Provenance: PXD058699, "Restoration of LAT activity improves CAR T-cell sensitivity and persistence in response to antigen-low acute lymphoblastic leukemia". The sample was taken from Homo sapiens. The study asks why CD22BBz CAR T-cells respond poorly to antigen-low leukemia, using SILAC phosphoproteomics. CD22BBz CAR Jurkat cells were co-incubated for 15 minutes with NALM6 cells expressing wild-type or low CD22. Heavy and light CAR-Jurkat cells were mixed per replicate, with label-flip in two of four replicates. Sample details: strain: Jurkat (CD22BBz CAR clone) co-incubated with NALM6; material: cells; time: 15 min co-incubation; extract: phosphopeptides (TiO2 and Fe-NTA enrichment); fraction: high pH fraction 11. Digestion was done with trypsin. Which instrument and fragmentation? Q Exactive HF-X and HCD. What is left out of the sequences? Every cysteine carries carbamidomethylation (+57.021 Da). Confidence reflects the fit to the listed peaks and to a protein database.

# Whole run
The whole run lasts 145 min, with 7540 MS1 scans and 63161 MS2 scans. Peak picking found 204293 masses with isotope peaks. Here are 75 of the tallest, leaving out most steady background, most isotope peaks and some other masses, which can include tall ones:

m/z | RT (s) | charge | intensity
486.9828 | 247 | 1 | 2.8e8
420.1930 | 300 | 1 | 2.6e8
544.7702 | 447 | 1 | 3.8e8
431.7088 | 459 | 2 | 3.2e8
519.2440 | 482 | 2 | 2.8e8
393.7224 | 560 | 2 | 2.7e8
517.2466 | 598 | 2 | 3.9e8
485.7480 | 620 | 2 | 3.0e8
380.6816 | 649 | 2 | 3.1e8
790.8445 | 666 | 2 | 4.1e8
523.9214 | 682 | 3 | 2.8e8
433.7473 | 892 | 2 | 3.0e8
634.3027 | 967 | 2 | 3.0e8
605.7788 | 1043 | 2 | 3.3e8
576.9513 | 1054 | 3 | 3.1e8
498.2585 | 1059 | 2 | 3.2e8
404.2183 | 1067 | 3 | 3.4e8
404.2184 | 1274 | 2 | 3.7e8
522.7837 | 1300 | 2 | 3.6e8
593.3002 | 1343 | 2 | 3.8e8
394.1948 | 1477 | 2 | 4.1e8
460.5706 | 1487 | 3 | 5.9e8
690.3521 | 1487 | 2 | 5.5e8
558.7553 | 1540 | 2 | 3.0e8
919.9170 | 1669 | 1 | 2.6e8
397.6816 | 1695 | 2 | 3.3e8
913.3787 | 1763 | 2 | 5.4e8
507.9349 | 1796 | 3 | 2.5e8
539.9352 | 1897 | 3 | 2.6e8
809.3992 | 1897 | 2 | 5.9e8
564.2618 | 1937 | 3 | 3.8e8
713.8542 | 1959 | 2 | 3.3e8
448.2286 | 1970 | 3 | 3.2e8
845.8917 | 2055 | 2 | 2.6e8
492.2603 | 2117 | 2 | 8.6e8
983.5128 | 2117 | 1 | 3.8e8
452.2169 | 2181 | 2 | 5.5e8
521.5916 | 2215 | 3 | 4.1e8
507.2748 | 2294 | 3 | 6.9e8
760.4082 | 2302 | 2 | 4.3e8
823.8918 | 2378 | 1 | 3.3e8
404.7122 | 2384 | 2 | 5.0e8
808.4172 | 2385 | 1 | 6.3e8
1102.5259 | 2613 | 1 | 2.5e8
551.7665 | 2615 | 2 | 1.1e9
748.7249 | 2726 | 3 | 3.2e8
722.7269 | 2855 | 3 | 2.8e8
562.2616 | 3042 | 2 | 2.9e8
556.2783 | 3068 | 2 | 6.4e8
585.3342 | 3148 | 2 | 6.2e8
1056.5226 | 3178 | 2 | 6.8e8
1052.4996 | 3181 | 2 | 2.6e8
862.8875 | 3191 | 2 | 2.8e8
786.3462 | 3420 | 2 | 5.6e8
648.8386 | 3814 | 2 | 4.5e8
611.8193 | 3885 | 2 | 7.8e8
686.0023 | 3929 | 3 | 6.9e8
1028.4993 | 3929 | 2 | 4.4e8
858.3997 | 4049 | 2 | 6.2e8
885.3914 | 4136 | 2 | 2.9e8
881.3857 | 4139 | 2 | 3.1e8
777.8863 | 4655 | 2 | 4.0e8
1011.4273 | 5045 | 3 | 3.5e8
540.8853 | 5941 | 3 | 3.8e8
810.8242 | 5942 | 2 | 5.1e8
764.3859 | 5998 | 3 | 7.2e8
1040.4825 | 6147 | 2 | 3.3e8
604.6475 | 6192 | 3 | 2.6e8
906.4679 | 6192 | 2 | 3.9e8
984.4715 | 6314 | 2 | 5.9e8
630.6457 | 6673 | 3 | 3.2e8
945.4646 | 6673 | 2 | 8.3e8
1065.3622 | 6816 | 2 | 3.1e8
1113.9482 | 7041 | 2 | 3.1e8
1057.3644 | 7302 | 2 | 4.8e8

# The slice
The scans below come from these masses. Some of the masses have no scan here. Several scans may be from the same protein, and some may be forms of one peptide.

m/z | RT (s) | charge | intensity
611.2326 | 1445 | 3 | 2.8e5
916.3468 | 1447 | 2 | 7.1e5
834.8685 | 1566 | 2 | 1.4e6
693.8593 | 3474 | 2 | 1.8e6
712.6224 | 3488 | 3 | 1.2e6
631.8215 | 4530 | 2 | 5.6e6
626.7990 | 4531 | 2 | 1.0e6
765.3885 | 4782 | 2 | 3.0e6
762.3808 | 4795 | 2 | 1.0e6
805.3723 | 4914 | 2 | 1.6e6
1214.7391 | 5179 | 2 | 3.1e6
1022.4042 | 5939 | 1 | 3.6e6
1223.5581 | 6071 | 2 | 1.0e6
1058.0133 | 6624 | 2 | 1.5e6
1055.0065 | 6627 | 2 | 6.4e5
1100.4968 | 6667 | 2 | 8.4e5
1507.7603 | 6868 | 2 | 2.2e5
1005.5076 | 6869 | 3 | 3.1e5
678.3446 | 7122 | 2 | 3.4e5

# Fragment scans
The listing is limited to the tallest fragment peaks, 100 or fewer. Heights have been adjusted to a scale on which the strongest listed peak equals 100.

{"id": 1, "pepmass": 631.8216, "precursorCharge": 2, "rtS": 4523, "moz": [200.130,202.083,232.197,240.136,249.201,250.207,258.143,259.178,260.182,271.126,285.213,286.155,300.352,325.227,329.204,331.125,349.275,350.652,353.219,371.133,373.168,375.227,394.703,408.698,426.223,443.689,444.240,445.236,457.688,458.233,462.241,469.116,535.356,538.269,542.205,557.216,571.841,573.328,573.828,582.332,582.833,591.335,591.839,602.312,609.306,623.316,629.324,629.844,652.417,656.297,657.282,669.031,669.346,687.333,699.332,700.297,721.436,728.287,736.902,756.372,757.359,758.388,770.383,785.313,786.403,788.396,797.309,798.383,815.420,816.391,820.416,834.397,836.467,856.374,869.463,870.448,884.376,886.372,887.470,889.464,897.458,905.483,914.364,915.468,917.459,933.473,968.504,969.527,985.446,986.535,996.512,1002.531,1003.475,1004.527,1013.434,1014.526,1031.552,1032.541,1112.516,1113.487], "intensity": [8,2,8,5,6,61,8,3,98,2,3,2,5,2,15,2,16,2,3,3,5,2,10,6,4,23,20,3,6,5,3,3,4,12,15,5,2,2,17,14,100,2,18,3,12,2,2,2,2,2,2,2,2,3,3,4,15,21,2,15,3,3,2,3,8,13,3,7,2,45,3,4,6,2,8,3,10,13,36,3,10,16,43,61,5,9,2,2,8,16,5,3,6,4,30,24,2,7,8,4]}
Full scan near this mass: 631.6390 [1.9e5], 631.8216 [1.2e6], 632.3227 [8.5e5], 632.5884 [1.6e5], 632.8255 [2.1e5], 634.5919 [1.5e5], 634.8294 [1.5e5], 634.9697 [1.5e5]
Leading candidate: R(+6)PS(ph)DWWVVK(+4)
Probability correct: 99%
Protein: Centromere protein C (CENPC, Q03188)
Explained peaks: 232.20 y2-H2O+ | 250.21 y2+ | 260.18 b2+ | 286.16 internal-WV | 329.20 b3-H3PO4+ | 349.28 y3+ | 373.17 internal-WW | 408.70 b6-H3PO4++ | 457.69 b6++ | 458.23 b7-H3PO4++ | 469.12 internal-S(ph)DW | 535.36 y4+ | 542.21 b4+ | 582.83 precursor-H3PO4++ | 700.30 a5+ | 721.44 y5+ | 728.29 b5+ | 816.39 b6-H3PO4+ | 836.47 y6+ | 886.37 a6+ | 905.48 y7-H3PO4+ | 914.36 b6+ | 915.47 b7-H3PO4+ | 985.45 y7-H2O+ | 1002.53 y8-H3PO4+ | 1013.43 b7+ | 1014.53 b8-H3PO4+ | 1112.52 b8+

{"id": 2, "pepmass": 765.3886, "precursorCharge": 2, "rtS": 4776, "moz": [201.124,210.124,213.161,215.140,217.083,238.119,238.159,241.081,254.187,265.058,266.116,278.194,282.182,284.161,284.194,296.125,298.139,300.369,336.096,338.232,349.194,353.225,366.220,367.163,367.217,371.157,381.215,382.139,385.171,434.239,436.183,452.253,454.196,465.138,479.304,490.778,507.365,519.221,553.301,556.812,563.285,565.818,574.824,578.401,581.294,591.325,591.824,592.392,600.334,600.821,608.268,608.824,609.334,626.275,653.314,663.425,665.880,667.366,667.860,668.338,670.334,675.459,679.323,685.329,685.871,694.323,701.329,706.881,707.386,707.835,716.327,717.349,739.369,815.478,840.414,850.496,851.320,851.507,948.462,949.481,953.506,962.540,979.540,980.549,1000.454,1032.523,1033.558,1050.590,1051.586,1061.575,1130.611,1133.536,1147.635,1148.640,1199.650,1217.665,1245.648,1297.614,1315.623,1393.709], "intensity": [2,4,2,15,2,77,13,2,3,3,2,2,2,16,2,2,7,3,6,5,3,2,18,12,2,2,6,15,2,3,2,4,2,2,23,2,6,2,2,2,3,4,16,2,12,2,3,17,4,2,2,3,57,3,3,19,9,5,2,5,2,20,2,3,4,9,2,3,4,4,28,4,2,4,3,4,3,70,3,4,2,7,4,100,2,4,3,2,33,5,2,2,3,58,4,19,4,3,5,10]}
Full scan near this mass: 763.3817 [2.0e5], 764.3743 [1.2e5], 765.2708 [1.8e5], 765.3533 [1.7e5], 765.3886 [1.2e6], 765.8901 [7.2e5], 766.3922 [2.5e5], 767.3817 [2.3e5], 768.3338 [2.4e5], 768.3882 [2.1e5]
Leading candidate: TIS(ph)PAESTALLQGR(+6)
Probability correct: 99%
Protein: Centromere protein C (CENPC, Q03188)
Explained peaks: 215.14 b2+ | 217.08 internal-ES | 238.16 y2+ | 265.06 internal-S(ph)P | 284.16 b3-H3PO4+ | 298.14 internal-PAE | 336.10 internal-S(ph)PA | 349.19 y3-NH3+ | 366.22 y3+ | 381.22 b4-H3PO4+ | 382.14 b3+ | 385.17 internal-PAES | 452.25 b5-H3PO4+ | 465.14 internal-S(ph)PAE | 479.30 y4+ | 490.78 y9++ | 565.82 y11-H2O++ | 574.82 y11++ | 581.29 b6-H3PO4+ | 592.39 y5+ | 609.33 y12-H3PO4++ | 663.43 y6+ | 665.88 y13-H3PO4++ | 840.41 b9-H3PO4+ | 851.51 y8+ | 962.54 y9-H2O+ | 980.55 y9+ | 1051.59 y10+ | 1148.64 y11+ | 1217.67 y12-H3PO4+

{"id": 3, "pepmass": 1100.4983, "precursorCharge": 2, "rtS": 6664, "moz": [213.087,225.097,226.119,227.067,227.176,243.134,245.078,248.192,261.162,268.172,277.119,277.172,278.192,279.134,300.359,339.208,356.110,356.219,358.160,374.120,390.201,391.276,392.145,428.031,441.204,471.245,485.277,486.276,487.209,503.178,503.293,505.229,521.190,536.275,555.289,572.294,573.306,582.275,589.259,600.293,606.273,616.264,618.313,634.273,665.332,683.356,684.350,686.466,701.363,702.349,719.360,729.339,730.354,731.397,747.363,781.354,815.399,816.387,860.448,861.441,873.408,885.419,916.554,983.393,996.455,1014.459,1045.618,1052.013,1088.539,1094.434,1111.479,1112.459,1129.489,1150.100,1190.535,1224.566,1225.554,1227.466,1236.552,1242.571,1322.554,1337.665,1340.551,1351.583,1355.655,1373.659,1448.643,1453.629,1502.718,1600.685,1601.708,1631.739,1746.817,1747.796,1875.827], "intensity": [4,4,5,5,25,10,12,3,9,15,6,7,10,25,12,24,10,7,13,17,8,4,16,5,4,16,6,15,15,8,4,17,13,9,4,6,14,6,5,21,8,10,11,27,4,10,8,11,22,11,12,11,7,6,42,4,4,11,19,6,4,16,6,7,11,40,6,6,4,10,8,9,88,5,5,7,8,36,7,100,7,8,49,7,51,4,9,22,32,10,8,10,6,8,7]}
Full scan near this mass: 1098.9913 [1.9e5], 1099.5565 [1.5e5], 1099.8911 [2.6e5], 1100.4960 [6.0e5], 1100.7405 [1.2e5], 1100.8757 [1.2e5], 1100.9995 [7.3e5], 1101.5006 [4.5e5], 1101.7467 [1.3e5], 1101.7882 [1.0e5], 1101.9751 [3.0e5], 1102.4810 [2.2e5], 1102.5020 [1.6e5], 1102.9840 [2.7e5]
Leading candidate: LIEDEFIIDES(ph)DQSFASR(+6)
Probability correct: 99%
Protein: Centromere protein C (CENPC, Q03188)
Explained peaks: 227.07 internal-ED-H2O | 227.18 b2+ | 243.13 internal-IE | 245.08 internal-ED | 261.16 internal-FI | 268.17 y2+ | 277.12 internal-EF | 339.21 y3+ | 356.11 internal-EDE-H2O | 356.22 b3+ | 358.16 internal-IED | 374.12 internal-EDE | 390.20 internal-EFI | 392.15 internal-DEF | 471.25 b4+ | 486.28 y4+ | 505.23 internal-DEFI | 521.19 internal-EDEF | 555.29 y5-H2O+ | 572.29 a5+ | 573.31 y5+ | 582.28 b5-H2O+ | 600.29 b5+ | 683.36 y6-H2O+ | 684.35 y6-NH3+ | 701.36 y6+ | 719.36 a6+ | 729.34 b6-H2O+ | 747.36 b6+ | 816.39 y7+ | 860.45 b7+ | 885.42 y8-H3PO4+ | 983.39 y8+ | 1014.46 y9-H3PO4+ | 1088.54 b9+ | 1094.43 y9-H2O+ | 1129.49 y10-H3PO4+ | 1227.47 y10+ | 1242.57 y11-H3PO4+ | 1322.55 y11-H2O+ | 1340.55 y11+ | 1355.66 y12-H3PO4+ | 1453.63 y12+ | 1502.72 y13-H3PO4+ | 1600.69 y13+ | 1631.74 y14-H3PO4+ | 1746.82 y15-H3PO4+ | 1875.83 y16-H3PO4+

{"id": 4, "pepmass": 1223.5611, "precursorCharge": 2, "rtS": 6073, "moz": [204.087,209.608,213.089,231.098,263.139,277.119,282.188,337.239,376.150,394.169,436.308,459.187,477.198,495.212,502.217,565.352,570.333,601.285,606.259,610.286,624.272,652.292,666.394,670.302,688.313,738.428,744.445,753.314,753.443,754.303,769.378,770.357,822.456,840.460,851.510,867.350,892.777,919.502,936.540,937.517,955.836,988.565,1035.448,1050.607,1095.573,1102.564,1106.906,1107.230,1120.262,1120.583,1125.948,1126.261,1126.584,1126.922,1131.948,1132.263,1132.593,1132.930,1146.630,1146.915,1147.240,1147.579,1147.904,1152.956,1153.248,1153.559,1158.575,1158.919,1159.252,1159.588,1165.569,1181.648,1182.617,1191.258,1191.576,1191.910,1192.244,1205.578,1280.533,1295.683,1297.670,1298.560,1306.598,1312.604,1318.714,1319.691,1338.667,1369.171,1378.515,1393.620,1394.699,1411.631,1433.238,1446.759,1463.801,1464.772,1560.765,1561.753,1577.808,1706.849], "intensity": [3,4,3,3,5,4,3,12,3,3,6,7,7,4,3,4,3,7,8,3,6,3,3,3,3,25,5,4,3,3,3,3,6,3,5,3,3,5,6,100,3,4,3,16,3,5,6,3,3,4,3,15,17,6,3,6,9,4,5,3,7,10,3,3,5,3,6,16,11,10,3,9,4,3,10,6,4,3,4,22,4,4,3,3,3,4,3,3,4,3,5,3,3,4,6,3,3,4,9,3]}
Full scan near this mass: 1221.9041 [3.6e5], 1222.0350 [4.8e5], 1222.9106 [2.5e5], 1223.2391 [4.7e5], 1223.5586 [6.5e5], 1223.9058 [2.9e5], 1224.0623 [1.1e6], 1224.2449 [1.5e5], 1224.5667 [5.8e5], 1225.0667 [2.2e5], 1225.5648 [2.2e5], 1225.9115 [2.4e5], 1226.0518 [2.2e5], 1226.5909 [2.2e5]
Leading candidate: ETYTFENS(ph)VNMLPSSTEVSVK(+4)
Probability correct: 99%
Protein: Centromere protein C (CENPC, Q03188)
Explained peaks: 213.09 b2-H2O+ | 231.10 b2+ | 337.24 y3+ | 376.15 b3-H2O+ | 436.31 y4+ | 477.20 b4-H2O+ | 495.21 b4+ | 502.22 internal-PSSTE | 565.35 y5+ | 601.29 internal-PSSTEV | 624.27 b5-H2O+ | 666.39 y6+ | 753.31 b6-H2O+ | 753.44 y7+ | 822.46 y8-H2O+ | 840.46 y8+ | 867.35 b7-H2O+ | 919.50 y9-H2O+ | 937.52 y9+ | 1050.61 y10+ | 1181.65 y11+ | 1295.68 y12+ | 1298.56 b11-H3PO4+ | 1378.52 b11-H2O+ | 1411.63 b12-H3PO4+ | 1561.75 y14+ | 1577.81 y15-H3PO4+ | 1706.85 y16-H3PO4+

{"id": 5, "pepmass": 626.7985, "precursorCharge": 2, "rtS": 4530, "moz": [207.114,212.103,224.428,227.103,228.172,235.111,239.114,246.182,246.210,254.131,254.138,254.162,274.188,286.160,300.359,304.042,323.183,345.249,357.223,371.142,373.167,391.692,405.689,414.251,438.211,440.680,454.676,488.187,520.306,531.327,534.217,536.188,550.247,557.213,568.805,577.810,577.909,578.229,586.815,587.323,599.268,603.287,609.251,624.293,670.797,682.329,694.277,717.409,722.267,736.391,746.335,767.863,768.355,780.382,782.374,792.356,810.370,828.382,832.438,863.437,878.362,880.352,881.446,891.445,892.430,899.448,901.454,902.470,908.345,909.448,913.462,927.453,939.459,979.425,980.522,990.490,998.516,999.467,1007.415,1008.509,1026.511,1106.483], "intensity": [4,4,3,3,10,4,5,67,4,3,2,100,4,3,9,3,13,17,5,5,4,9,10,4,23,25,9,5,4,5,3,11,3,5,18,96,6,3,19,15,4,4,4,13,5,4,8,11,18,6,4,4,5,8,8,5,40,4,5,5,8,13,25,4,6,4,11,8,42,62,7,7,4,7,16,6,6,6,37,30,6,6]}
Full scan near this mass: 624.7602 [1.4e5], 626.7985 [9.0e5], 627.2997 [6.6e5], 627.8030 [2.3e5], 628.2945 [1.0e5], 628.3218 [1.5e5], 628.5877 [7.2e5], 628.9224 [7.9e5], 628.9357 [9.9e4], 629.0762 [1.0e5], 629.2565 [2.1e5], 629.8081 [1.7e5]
Leading candidate: RPS(ph)DWWVVK
Probability correct: 99%
Protein: Centromere protein C (CENPC, Q03188)
Explained peaks: 228.17 y2-H2O+ | 246.18 y2+ | 254.16 b2+ | 323.18 b3-H3PO4+ | 345.25 y3+ | 373.17 internal-WW | 405.69 b6-H3PO4++ | 438.21 b4-H3PO4+ | 454.68 b6++ | 531.33 y4+ | 536.19 b4+ | 577.81 precursor-H3PO4++ | 624.29 b5-H3PO4+ | 717.41 y5+ | 722.27 b5+ | 810.37 b6-H3PO4+ | 832.44 y6+ | 880.35 a6+ | 901.45 y7-H3PO4+ | 908.35 b6+ | 979.43 a7+ | 998.52 y8-H3PO4+ | 1007.42 b7+ | 1008.51 b8-H3PO4+ | 1106.48 b8+

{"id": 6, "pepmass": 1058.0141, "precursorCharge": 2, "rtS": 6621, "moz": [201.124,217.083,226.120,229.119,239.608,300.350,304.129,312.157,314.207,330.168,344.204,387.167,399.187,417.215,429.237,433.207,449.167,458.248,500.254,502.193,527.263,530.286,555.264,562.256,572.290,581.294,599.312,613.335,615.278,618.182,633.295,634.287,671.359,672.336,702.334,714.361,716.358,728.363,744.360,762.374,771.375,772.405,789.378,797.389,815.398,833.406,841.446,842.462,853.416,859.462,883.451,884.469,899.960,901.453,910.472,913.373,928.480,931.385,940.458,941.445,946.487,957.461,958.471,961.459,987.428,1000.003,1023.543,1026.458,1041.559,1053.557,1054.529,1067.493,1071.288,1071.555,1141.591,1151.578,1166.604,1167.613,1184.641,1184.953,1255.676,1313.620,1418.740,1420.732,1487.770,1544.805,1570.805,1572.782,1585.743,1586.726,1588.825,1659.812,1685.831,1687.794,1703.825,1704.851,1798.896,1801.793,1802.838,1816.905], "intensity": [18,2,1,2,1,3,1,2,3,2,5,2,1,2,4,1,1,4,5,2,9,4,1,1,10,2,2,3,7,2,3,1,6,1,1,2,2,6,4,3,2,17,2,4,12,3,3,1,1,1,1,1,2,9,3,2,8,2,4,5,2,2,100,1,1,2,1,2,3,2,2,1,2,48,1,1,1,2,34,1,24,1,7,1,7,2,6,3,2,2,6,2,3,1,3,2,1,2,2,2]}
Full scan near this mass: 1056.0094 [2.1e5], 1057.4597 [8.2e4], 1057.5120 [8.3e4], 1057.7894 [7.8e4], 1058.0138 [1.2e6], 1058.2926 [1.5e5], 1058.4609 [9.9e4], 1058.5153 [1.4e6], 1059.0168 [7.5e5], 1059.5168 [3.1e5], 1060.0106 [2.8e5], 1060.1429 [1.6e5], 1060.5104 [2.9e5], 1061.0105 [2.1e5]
Leading candidate: TVLDTS(ph)YALIGETVNNYR(+6)
Probability correct: 99%
Protein: Centromere protein C (CENPC, Q03188)
Explained peaks: 201.12 b2+ | 217.08 internal-DT | 229.12 internal-LD | 312.16 internal-LDT-H2O | 314.21 b3+ | 330.17 internal-LDT | 344.20 y2+ | 429.24 b4+ | 458.25 y3+ | 530.29 b5+ | 555.26 y4-NH3+ | 572.29 y4+ | 671.36 y5+ | 762.37 b7-H3PO4+ | 772.41 y6+ | 833.41 b8-H3PO4+ | 901.45 y7+ | 913.37 b8-H2O+ | 931.39 b8+ | 940.46 y8-H2O+ | 941.45 y8-NH3+ | 946.49 b9-H3PO4+ | 958.47 y8+ | 1026.46 b9-H2O+ | 1054.53 y9-NH3+ | 1071.56 y9+ | 1167.61 y10-NH3+ | 1184.64 y10+ | 1255.68 y11+ | 1418.74 y12+ | 1487.77 y13-H3PO4+ | 1585.74 y13+ | 1588.83 y14-H3PO4+ | 1703.83 y15-H3PO4+

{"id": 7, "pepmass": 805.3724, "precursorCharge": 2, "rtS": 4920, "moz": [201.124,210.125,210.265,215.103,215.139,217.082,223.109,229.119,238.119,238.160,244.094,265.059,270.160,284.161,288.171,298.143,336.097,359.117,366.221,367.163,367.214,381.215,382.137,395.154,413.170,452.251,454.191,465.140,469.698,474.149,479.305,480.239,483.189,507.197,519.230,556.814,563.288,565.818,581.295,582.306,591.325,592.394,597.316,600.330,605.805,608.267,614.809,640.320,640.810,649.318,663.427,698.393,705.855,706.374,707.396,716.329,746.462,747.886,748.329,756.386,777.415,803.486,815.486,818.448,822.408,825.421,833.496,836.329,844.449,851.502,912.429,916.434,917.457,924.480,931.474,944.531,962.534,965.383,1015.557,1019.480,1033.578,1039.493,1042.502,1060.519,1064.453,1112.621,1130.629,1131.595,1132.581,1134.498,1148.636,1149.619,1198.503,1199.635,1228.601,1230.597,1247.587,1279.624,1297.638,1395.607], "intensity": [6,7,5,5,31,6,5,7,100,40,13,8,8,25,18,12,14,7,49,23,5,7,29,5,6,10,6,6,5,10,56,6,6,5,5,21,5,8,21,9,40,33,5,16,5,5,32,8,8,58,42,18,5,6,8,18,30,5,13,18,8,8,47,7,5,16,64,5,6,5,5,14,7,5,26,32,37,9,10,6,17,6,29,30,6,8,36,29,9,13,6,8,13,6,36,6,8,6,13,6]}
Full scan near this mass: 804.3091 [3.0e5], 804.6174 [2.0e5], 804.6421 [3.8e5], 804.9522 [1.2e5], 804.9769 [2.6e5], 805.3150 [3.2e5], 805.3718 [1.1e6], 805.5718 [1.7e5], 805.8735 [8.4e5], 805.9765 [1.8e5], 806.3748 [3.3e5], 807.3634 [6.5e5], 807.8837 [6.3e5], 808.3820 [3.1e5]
Relative to scan 2, the neutral mass is about 79.97 Da heavier. Recurring here: scan 2's b2+, b3+, y2+, y3+, y4+, y5+ and y6+. Moved by the same mass, divided by the ion's charge: scan 2's y8+ to 931.47, y9+ to 1060.52, y11+ to 1228.60, y11++ to 614.81.
Leading candidate: TIS(ph)PAEST(ph)ALLQGR(+6)
Probability correct: 98%
Protein: Centromere protein C (CENPC, Q03188)
Explained peaks: 215.14 b2+ | 217.08 internal-ES | 238.16 y2+ | 265.06 internal-S(ph)P | 284.16 b3-H3PO4+ | 298.14 internal-PAE | 336.10 internal-S(ph)PA | 366.22 y3+ | 381.22 b4-H3PO4+ | 382.14 b3+ | 452.25 b5-H3PO4+ | 465.14 internal-S(ph)PAE | 479.31 y4+ | 565.82 y11-H3PO4++ | 581.30 b6-H3PO4+ | 592.39 y5+ | 605.81 y11-H2O++ | 614.81 y11++ | 649.32 y12-H3PO4++ | 663.43 y6+ | 705.86 y13-H3PO4++ | 746.46 y7-H3PO4+ | 756.39 precursor-H3PO4++ | 833.50 y8-H3PO4+ | 844.45 y7+ | 931.47 y8+ | 962.53 y9-H3PO4+ | 1033.58 y10-H3PO4+ | 1042.50 y9-H2O+ | 1060.52 y9+ | 1130.63 y11-H3PO4+ | 1228.60 y11+ | 1297.64 y12-H3PO4+ | 1395.61 y12+

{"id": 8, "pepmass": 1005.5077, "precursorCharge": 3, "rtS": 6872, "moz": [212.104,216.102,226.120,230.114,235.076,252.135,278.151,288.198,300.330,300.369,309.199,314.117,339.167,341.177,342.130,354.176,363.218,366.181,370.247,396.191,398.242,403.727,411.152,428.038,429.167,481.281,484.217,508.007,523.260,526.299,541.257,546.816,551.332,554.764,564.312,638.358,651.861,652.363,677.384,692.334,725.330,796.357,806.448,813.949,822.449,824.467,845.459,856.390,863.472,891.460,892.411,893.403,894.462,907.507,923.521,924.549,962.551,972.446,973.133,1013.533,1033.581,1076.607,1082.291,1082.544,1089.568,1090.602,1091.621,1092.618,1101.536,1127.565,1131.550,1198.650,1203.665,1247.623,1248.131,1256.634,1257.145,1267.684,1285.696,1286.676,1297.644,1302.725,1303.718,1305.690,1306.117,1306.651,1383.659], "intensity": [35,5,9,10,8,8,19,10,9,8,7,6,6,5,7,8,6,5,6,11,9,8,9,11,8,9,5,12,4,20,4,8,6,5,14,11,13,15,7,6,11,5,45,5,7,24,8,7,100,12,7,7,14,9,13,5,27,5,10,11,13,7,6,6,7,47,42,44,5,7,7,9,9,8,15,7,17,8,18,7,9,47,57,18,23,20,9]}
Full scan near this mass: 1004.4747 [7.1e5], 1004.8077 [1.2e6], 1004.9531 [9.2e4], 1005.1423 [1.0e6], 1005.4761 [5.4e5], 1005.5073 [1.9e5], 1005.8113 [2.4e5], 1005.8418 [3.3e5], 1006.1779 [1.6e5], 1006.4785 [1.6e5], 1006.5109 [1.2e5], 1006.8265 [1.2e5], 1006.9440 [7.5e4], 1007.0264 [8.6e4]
Leading candidate: GLGGLQPAQS(ph)PPLSPEDSLGAVGPASLEQR(+6)
Probability correct: 85%
Next best: GLGGLQPAQSPPLSPEDS(ph)LGAVGPASLEQR(+6) - 10%
Positional isomers that this scan does not fully resolve.
Protein: Reduced folate transporter (SLC19A1, P41440)
Explained peaks (best match): 226.12 internal-GPA | 309.20 y2+ | 342.13 internal-PED | 370.25 a5+ | 398.24 b5+ | 403.73 y7++ | 526.30 b6+ | 551.33 y4+ | 638.36 y5+ | 806.45 y7+ | 822.45 b9+ | 845.46 y8-H2O+ | 863.47 y8+ | 891.46 b10-H3PO4+ | 962.55 y9+ | 1013.53 y20++ | 1033.58 y10+ | 1090.60 y11+ | 1198.65 b13-H3PO4+ | 1203.67 y12+ | 1285.70 b14-H3PO4+ | 1383.66 b14+

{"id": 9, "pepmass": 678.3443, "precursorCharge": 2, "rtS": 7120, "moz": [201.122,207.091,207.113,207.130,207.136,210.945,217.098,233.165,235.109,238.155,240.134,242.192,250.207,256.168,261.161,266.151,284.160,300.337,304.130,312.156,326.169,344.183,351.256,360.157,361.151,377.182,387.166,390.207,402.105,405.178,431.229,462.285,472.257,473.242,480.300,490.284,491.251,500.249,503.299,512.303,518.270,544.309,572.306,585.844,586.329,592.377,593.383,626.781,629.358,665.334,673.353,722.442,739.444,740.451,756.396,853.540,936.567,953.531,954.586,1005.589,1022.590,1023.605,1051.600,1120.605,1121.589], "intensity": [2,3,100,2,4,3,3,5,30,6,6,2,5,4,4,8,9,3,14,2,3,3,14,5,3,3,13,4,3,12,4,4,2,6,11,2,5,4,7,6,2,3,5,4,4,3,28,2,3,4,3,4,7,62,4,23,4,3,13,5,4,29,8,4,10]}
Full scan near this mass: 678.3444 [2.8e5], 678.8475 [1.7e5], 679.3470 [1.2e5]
Leading candidate: SFS(ph)TLFLETVK(+4)
Probability correct: 99%
Protein: Centromere protein C (CENPC, Q03188)
Explained peaks: 207.11 a2+ | 217.10 b2-H2O+ | 233.17 internal-LF-CO | 235.11 b2+ | 250.21 y2+ | 261.16 internal-LF | 304.13 b3-H3PO4+ | 344.18 internal-LET | 351.26 y3+ | 390.21 internal-FLE | 402.11 b3+ | 405.18 b4-H3PO4+ | 462.29 y4-H2O+ | 480.30 y4+ | 491.25 internal-FLET | 512.30 y9-H3PO4++ | 585.84 y10-H3PO4++ | 593.38 y5+ | 629.36 precursor-H3PO4++ | 665.33 b6-H3PO4+ | 722.44 y6-H2O+ | 740.45 y6+ | 853.54 y7+ | 936.57 y8-H2O+ | 954.59 y8+ | 1023.61 y9-H3PO4+ | 1121.59 y9+

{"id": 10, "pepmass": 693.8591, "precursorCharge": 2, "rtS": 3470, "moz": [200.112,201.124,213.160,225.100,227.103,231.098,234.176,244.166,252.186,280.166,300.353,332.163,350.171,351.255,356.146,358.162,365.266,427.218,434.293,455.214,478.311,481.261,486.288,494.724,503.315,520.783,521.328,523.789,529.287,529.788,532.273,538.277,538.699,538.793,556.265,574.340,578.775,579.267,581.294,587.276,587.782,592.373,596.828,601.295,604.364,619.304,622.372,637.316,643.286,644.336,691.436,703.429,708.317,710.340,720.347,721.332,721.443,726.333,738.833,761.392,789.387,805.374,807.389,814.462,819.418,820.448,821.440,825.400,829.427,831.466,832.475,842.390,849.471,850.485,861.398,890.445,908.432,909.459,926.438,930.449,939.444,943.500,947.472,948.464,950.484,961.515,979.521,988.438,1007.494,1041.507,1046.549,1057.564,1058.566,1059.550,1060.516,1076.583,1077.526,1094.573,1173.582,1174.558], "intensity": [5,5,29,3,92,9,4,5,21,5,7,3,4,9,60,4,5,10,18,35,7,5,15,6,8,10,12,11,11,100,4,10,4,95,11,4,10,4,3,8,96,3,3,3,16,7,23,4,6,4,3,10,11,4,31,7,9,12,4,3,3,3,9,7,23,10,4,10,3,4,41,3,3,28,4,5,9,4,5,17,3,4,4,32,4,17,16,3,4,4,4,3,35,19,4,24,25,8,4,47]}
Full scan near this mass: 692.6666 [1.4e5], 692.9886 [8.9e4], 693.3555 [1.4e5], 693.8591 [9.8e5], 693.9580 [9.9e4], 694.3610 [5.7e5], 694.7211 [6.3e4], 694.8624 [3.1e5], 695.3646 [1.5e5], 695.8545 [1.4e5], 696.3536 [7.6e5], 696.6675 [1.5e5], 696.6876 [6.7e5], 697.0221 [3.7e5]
Leading candidate: LVPEEVTST(ph)VTK(+4)
Probability correct: 75%
Next best: LVPEEVTS(ph)TVTK(+4) - 20%
Positional isomers that this scan does not fully resolve.
Protein: Centromere protein C (CENPC, Q03188)
Explained peaks (best match): 201.12 internal-VT | 213.16 b2+ | 227.10 internal-PE | 234.18 y2-H2O+ | 252.19 y2+ | 351.26 y3+ | 356.15 internal-PEE | 358.16 internal-EEV | 434.29 y4-H3PO4+ | 455.21 internal-VPEE | 521.33 y5-H3PO4+ | 532.27 y4+ | 538.79 y10-H3PO4++ | 556.27 internal-PEEVT | 578.78 y10-H2O++ | 579.27 y10-NH3++ | 587.78 y10++ | 601.30 y5-H2O+ | 619.30 y5+ | 622.37 y6-H3PO4+ | 637.32 y11++ | 720.35 y6+ | 721.44 y7-H3PO4+ | 819.42 y7+ | 850.49 y8-H3PO4+ | 930.45 y8-H2O+ | 948.46 y8+ | 979.52 y9-H3PO4+ | 1076.58 y10-H3PO4+ | 1174.56 y10+

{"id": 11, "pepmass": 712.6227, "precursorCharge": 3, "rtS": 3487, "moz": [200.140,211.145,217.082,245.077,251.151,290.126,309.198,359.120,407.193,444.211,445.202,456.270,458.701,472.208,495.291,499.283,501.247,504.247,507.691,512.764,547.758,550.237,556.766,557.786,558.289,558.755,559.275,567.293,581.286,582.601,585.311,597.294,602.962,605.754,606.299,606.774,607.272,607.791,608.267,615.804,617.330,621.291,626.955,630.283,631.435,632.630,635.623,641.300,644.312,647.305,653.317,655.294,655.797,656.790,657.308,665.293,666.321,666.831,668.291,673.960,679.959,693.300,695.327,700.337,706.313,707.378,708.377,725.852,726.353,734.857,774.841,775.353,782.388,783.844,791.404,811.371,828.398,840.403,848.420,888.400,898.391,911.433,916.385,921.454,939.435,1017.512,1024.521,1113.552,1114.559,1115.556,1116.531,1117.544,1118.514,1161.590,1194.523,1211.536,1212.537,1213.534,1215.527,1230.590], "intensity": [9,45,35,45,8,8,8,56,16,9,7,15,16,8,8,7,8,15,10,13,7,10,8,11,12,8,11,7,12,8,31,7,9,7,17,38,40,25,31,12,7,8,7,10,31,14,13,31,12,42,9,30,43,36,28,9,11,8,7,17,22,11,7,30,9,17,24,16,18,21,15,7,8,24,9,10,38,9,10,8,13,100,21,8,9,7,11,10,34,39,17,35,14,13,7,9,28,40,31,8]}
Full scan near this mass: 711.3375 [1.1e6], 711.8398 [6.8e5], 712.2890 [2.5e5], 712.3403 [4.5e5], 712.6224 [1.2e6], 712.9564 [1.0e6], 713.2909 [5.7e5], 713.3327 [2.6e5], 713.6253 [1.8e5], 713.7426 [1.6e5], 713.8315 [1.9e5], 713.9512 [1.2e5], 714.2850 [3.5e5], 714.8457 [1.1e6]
Leading candidate: DENIHTS(ph)HIT(ph)QDEFQR(+6)
Probability correct: 50%
Next best: DENIHT(ph)SHIT(ph)QDEFQR(+6) - 45%
Positional isomers that this scan does not fully resolve.
Protein: Centromere protein C (CENPC, Q03188)
Explained peaks (best match): 217.08 a2+ | 245.08 b2+ | 309.20 y2+ | 359.12 b3+ | 444.21 a4+ | 456.27 y3+ | 458.70 b8-H3PO4++ | 472.21 b4+ | 507.69 b8++ | 512.76 y8-H3PO4++ | 567.29 y4-H2O+ | 581.29 y9-H3PO4++ | 585.31 y4+ | 605.75 b10-H3PO4++ | 630.28 y9++ | 679.96 precursor-H3PO4+++ | 700.34 y5+ | 783.84 y12-H3PO4++ | 811.37 y6-NH3+ | 828.40 y6+ | 911.43 y7-H3PO4+ | 916.39 b8-H3PO4+ | 1024.52 y8-H3PO4+ | 1161.59 y9-H3PO4+

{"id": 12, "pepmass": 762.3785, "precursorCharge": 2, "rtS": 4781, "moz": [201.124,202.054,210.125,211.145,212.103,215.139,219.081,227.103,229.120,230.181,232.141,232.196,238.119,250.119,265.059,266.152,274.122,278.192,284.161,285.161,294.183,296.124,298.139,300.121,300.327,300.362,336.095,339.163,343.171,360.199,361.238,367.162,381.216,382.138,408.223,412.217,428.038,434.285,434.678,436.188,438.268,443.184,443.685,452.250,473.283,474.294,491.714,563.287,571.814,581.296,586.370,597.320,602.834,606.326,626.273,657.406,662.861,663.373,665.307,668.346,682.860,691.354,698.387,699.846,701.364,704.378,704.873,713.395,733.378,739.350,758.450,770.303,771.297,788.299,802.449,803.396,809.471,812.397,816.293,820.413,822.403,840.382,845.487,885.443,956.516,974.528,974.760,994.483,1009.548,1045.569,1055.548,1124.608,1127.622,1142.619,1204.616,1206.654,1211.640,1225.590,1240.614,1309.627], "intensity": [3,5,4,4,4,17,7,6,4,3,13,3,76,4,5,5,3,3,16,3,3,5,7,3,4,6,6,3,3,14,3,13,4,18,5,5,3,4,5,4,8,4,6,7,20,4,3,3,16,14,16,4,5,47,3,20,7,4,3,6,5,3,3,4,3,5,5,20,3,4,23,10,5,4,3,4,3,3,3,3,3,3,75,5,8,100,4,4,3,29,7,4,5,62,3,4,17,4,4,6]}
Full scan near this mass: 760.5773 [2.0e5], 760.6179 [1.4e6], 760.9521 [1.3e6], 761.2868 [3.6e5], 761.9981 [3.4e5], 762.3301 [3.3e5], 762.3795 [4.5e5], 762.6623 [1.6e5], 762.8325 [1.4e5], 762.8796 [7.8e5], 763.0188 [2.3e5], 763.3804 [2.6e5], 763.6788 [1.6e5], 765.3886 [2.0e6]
Compared with scan 2, the neutral mass is about 6.02 Da lighter. Recurring here: that scan's b2+ and b3+. Shifted by that mass: that scan's y2+ to 232.14, y3+ to 360.20, y4+ to 473.28, y5+ to 586.37, y6+ to 657.41.
Leading candidate: TIS(ph)PAESTALLQGR
Probability correct: 99%
Protein: Centromere protein C (CENPC, Q03188)
Explained peaks: 215.14 b2+ | 232.14 y2+ | 265.06 internal-S(ph)P | 284.16 b3-H3PO4+ | 298.14 internal-PAE | 336.10 internal-S(ph)PA | 343.17 y3-NH3+ | 360.20 y3+ | 381.22 b4-H3PO4+ | 382.14 b3+ | 452.25 b5-H3PO4+ | 473.28 y4+ | 571.81 y11++ | 581.30 b6-H3PO4+ | 586.37 y5+ | 606.33 y12-H3PO4++ | 657.41 y6+ | 662.86 y13-H3PO4++ | 713.40 precursor-H3PO4++ | 758.45 y7+ | 845.49 y8+ | 956.52 y9-H2O+ | 974.53 y9+ | 1045.57 y10+ | 1124.61 y11-H2O+ | 1142.62 y11+ | 1211.64 y12-H3PO4+ | 1309.63 y12+

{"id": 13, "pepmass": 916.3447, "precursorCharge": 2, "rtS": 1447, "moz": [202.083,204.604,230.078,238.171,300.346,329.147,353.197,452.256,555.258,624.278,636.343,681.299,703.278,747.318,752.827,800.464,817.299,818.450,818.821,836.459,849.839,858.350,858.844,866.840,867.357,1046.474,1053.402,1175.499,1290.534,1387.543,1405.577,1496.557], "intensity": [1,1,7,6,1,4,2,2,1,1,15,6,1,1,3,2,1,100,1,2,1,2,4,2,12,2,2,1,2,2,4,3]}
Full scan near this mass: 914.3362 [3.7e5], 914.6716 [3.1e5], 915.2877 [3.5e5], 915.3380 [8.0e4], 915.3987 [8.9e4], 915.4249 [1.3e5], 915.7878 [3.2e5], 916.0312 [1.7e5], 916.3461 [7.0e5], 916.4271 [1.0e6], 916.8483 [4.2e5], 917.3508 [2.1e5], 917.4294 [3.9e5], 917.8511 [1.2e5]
Leading candidate: NDVDDEEVHGS(ph)SDDSK(+4)
Probability correct: 95%
Next best: NDVDDEEVHGSS(ph)DDSK(+4) - 5%
Positional isomers that this scan does not fully resolve.
Protein: Centromere protein C (CENPC, Q03188)
Explained peaks (best match): 202.08 a2+ | 230.08 b2+ | 238.17 y2+ | 329.15 b3+ | 353.20 y3+ | 555.26 y5+ | 624.28 y6-H3PO4+ | 681.30 y7-H3PO4+ | 752.83 y14-H3PO4++ | 867.36 precursor-H3PO4++ | 1046.47 y10-H3PO4+ | 1290.53 y12-H3PO4+ | 1405.58 y13-H3PO4+ | 1496.56 b14-H3PO4+

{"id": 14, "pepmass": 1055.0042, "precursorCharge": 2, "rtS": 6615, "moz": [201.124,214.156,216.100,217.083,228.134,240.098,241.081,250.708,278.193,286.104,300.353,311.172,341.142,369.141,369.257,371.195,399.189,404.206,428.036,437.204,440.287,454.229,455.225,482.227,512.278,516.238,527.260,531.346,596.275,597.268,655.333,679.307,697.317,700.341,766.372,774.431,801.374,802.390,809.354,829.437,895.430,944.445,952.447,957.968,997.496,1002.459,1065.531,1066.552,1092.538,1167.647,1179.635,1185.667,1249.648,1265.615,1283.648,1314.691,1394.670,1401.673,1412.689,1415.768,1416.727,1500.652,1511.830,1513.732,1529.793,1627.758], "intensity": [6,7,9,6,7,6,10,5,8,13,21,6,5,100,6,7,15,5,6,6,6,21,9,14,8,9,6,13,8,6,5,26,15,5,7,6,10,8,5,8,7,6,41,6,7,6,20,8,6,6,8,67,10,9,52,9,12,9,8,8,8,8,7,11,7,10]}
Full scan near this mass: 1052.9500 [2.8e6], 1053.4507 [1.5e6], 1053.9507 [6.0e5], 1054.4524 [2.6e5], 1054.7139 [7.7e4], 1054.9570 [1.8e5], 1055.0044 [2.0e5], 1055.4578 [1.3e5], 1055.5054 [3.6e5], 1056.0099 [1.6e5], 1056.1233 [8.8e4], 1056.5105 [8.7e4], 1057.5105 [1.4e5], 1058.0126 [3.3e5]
Leading candidate: TVLDTS(ph)YALIGETVNNYR
Probability correct: 30%
Next best: TVLDT(ph)SYALIGETVNNYR - 30%; TVLDTSY(ph)ALIGETVNNYR - 25%
Positional isomers that this scan does not fully resolve.
Protein: Centromere protein C (CENPC, Q03188)
Explained peaks (best match): 201.12 b2+ | 512.28 b5-H2O+ | 766.37 y6+ | 895.43 y7+ | 952.45 y8+ | 1065.53 y9+ | 1249.65 y11+ | 1412.69 y12+

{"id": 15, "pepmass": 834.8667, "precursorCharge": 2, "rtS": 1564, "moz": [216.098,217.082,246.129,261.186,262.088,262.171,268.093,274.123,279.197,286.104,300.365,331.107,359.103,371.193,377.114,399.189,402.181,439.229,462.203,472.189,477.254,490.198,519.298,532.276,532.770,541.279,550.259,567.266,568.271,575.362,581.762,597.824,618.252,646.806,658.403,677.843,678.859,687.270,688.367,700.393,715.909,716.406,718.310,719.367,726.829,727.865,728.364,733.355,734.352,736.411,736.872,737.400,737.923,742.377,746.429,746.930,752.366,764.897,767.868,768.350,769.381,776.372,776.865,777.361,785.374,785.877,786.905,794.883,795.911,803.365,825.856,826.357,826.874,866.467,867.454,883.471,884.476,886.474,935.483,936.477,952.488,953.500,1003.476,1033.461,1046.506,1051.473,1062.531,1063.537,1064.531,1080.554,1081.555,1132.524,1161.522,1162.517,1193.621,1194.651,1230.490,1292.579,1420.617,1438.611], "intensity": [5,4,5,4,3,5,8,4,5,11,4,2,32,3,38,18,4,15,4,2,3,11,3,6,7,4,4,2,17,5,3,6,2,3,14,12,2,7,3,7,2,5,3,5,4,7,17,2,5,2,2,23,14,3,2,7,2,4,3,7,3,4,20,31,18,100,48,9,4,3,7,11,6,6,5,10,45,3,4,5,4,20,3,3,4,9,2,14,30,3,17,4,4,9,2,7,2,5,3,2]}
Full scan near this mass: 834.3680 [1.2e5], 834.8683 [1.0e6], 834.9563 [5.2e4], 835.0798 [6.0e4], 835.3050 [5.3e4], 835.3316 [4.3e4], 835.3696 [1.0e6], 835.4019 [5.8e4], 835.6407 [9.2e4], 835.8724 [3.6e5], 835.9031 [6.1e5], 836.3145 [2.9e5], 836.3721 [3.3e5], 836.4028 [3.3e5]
Leading candidate: DTCIQS(ph)PSK(+4)ECQK(+4)
Probability correct: 99%
Protein: Centromere protein C (CENPC, Q03188)
Explained peaks: 217.08 b2+ | 246.13 internal-CI-CO | 261.19 y2-H2O+ | 262.09 internal-TC | 262.17 y2-NH3+ | 274.12 internal-CI | 279.20 y2+ | 359.10 b3-H2O+ | 377.11 b3+ | 402.18 internal-CIQ | 439.23 y3+ | 462.20 a4+ | 472.19 b4-H2O+ | 477.25 y8-H3PO4++ | 490.20 b4+ | 541.28 y9-H3PO4++ | 550.26 y4-H2O+ | 568.27 y4+ | 581.76 y9-NH3++ | 597.82 y10-H3PO4++ | 618.25 b5+ | 646.81 y10++ | 677.84 y11-H3PO4++ | 700.39 y5+ | 718.31 y11-NH3++ | 726.83 y11++ | 728.36 y12-H3PO4++ | 768.35 y12-H2O++ | 785.88 precursor-H3PO4++ | 825.86 precursor-H2O++ | 826.36 precursor-NH3++ | 866.47 y7-H2O+ | 867.45 y7-NH3+ | 884.48 y7+ | 953.50 y8-H3PO4+ | 1003.48 b9-H3PO4+ | 1033.46 y8-H2O+ | 1051.47 y8+ | 1081.56 y9-H3PO4+ | 1132.52 b10-H3PO4+ | 1161.52 y9-H2O+ | 1162.52 y9-NH3+ | 1194.65 y10-H3PO4+ | 1420.62 b12-H3PO4+

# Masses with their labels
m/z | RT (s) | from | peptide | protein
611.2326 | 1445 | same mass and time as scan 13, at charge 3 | NDVDDEEVHGS(ph)SDDSK(+4) (site uncertain) | CENPC
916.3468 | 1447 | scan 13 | NDVDDEEVHGS(ph)SDDSK(+4) (site uncertain) | CENPC
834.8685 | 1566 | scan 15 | DTCIQS(ph)PSK(+4)ECQK(+4) | CENPC
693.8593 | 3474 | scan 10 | LVPEEVTST(ph)VTK(+4) (site uncertain) | CENPC
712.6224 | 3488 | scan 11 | DENIHTS(ph)HIT(ph)QDEFQR(+6) (site uncertain) | CENPC
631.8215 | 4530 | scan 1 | R(+6)PS(ph)DWWVVK(+4) | CENPC
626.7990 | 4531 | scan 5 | RPS(ph)DWWVVK | CENPC
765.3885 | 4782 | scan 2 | TIS(ph)PAESTALLQGR(+6) | CENPC
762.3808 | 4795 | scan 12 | TIS(ph)PAESTALLQGR | CENPC
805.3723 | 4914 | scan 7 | TIS(ph)PAEST(ph)ALLQGR(+6) | CENPC
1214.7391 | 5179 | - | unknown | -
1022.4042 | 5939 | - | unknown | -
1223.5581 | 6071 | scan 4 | ETYTFENS(ph)VNMLPSSTEVSVK(+4) | CENPC
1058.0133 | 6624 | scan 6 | TVLDTS(ph)YALIGETVNNYR(+6) | CENPC
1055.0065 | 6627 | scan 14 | TVLDTS(ph)YALIGETVNNYR (site uncertain) | CENPC
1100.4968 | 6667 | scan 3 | LIEDEFIIDES(ph)DQSFASR(+6) | CENPC
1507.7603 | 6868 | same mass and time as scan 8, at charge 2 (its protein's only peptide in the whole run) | GLGGLQPAQS(ph)PPLSPEDSLGAVGPASLEQR(+6) (site uncertain) | SLC19A1 (rests on one peptide)
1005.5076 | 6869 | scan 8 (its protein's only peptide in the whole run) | GLGGLQPAQS(ph)PPLSPEDSLGAVGPASLEQR(+6) (site uncertain) | SLC19A1 (rests on one peptide)
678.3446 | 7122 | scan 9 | SFS(ph)TLFLETVK(+4) | CENPC

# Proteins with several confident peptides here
- Scans 1, 2, 3, 4, 5, 6, 7, 9, 10, 11, 12, 13, 14 and 15: 10 peptides of Centromere protein C (CENPC, Q03188). These scans cover residues 68-80, 182-202, 261-271, 298-315, 331-344, 379-396, 441-456, 508-519, 526-534 and 699-714 of its 943 residues.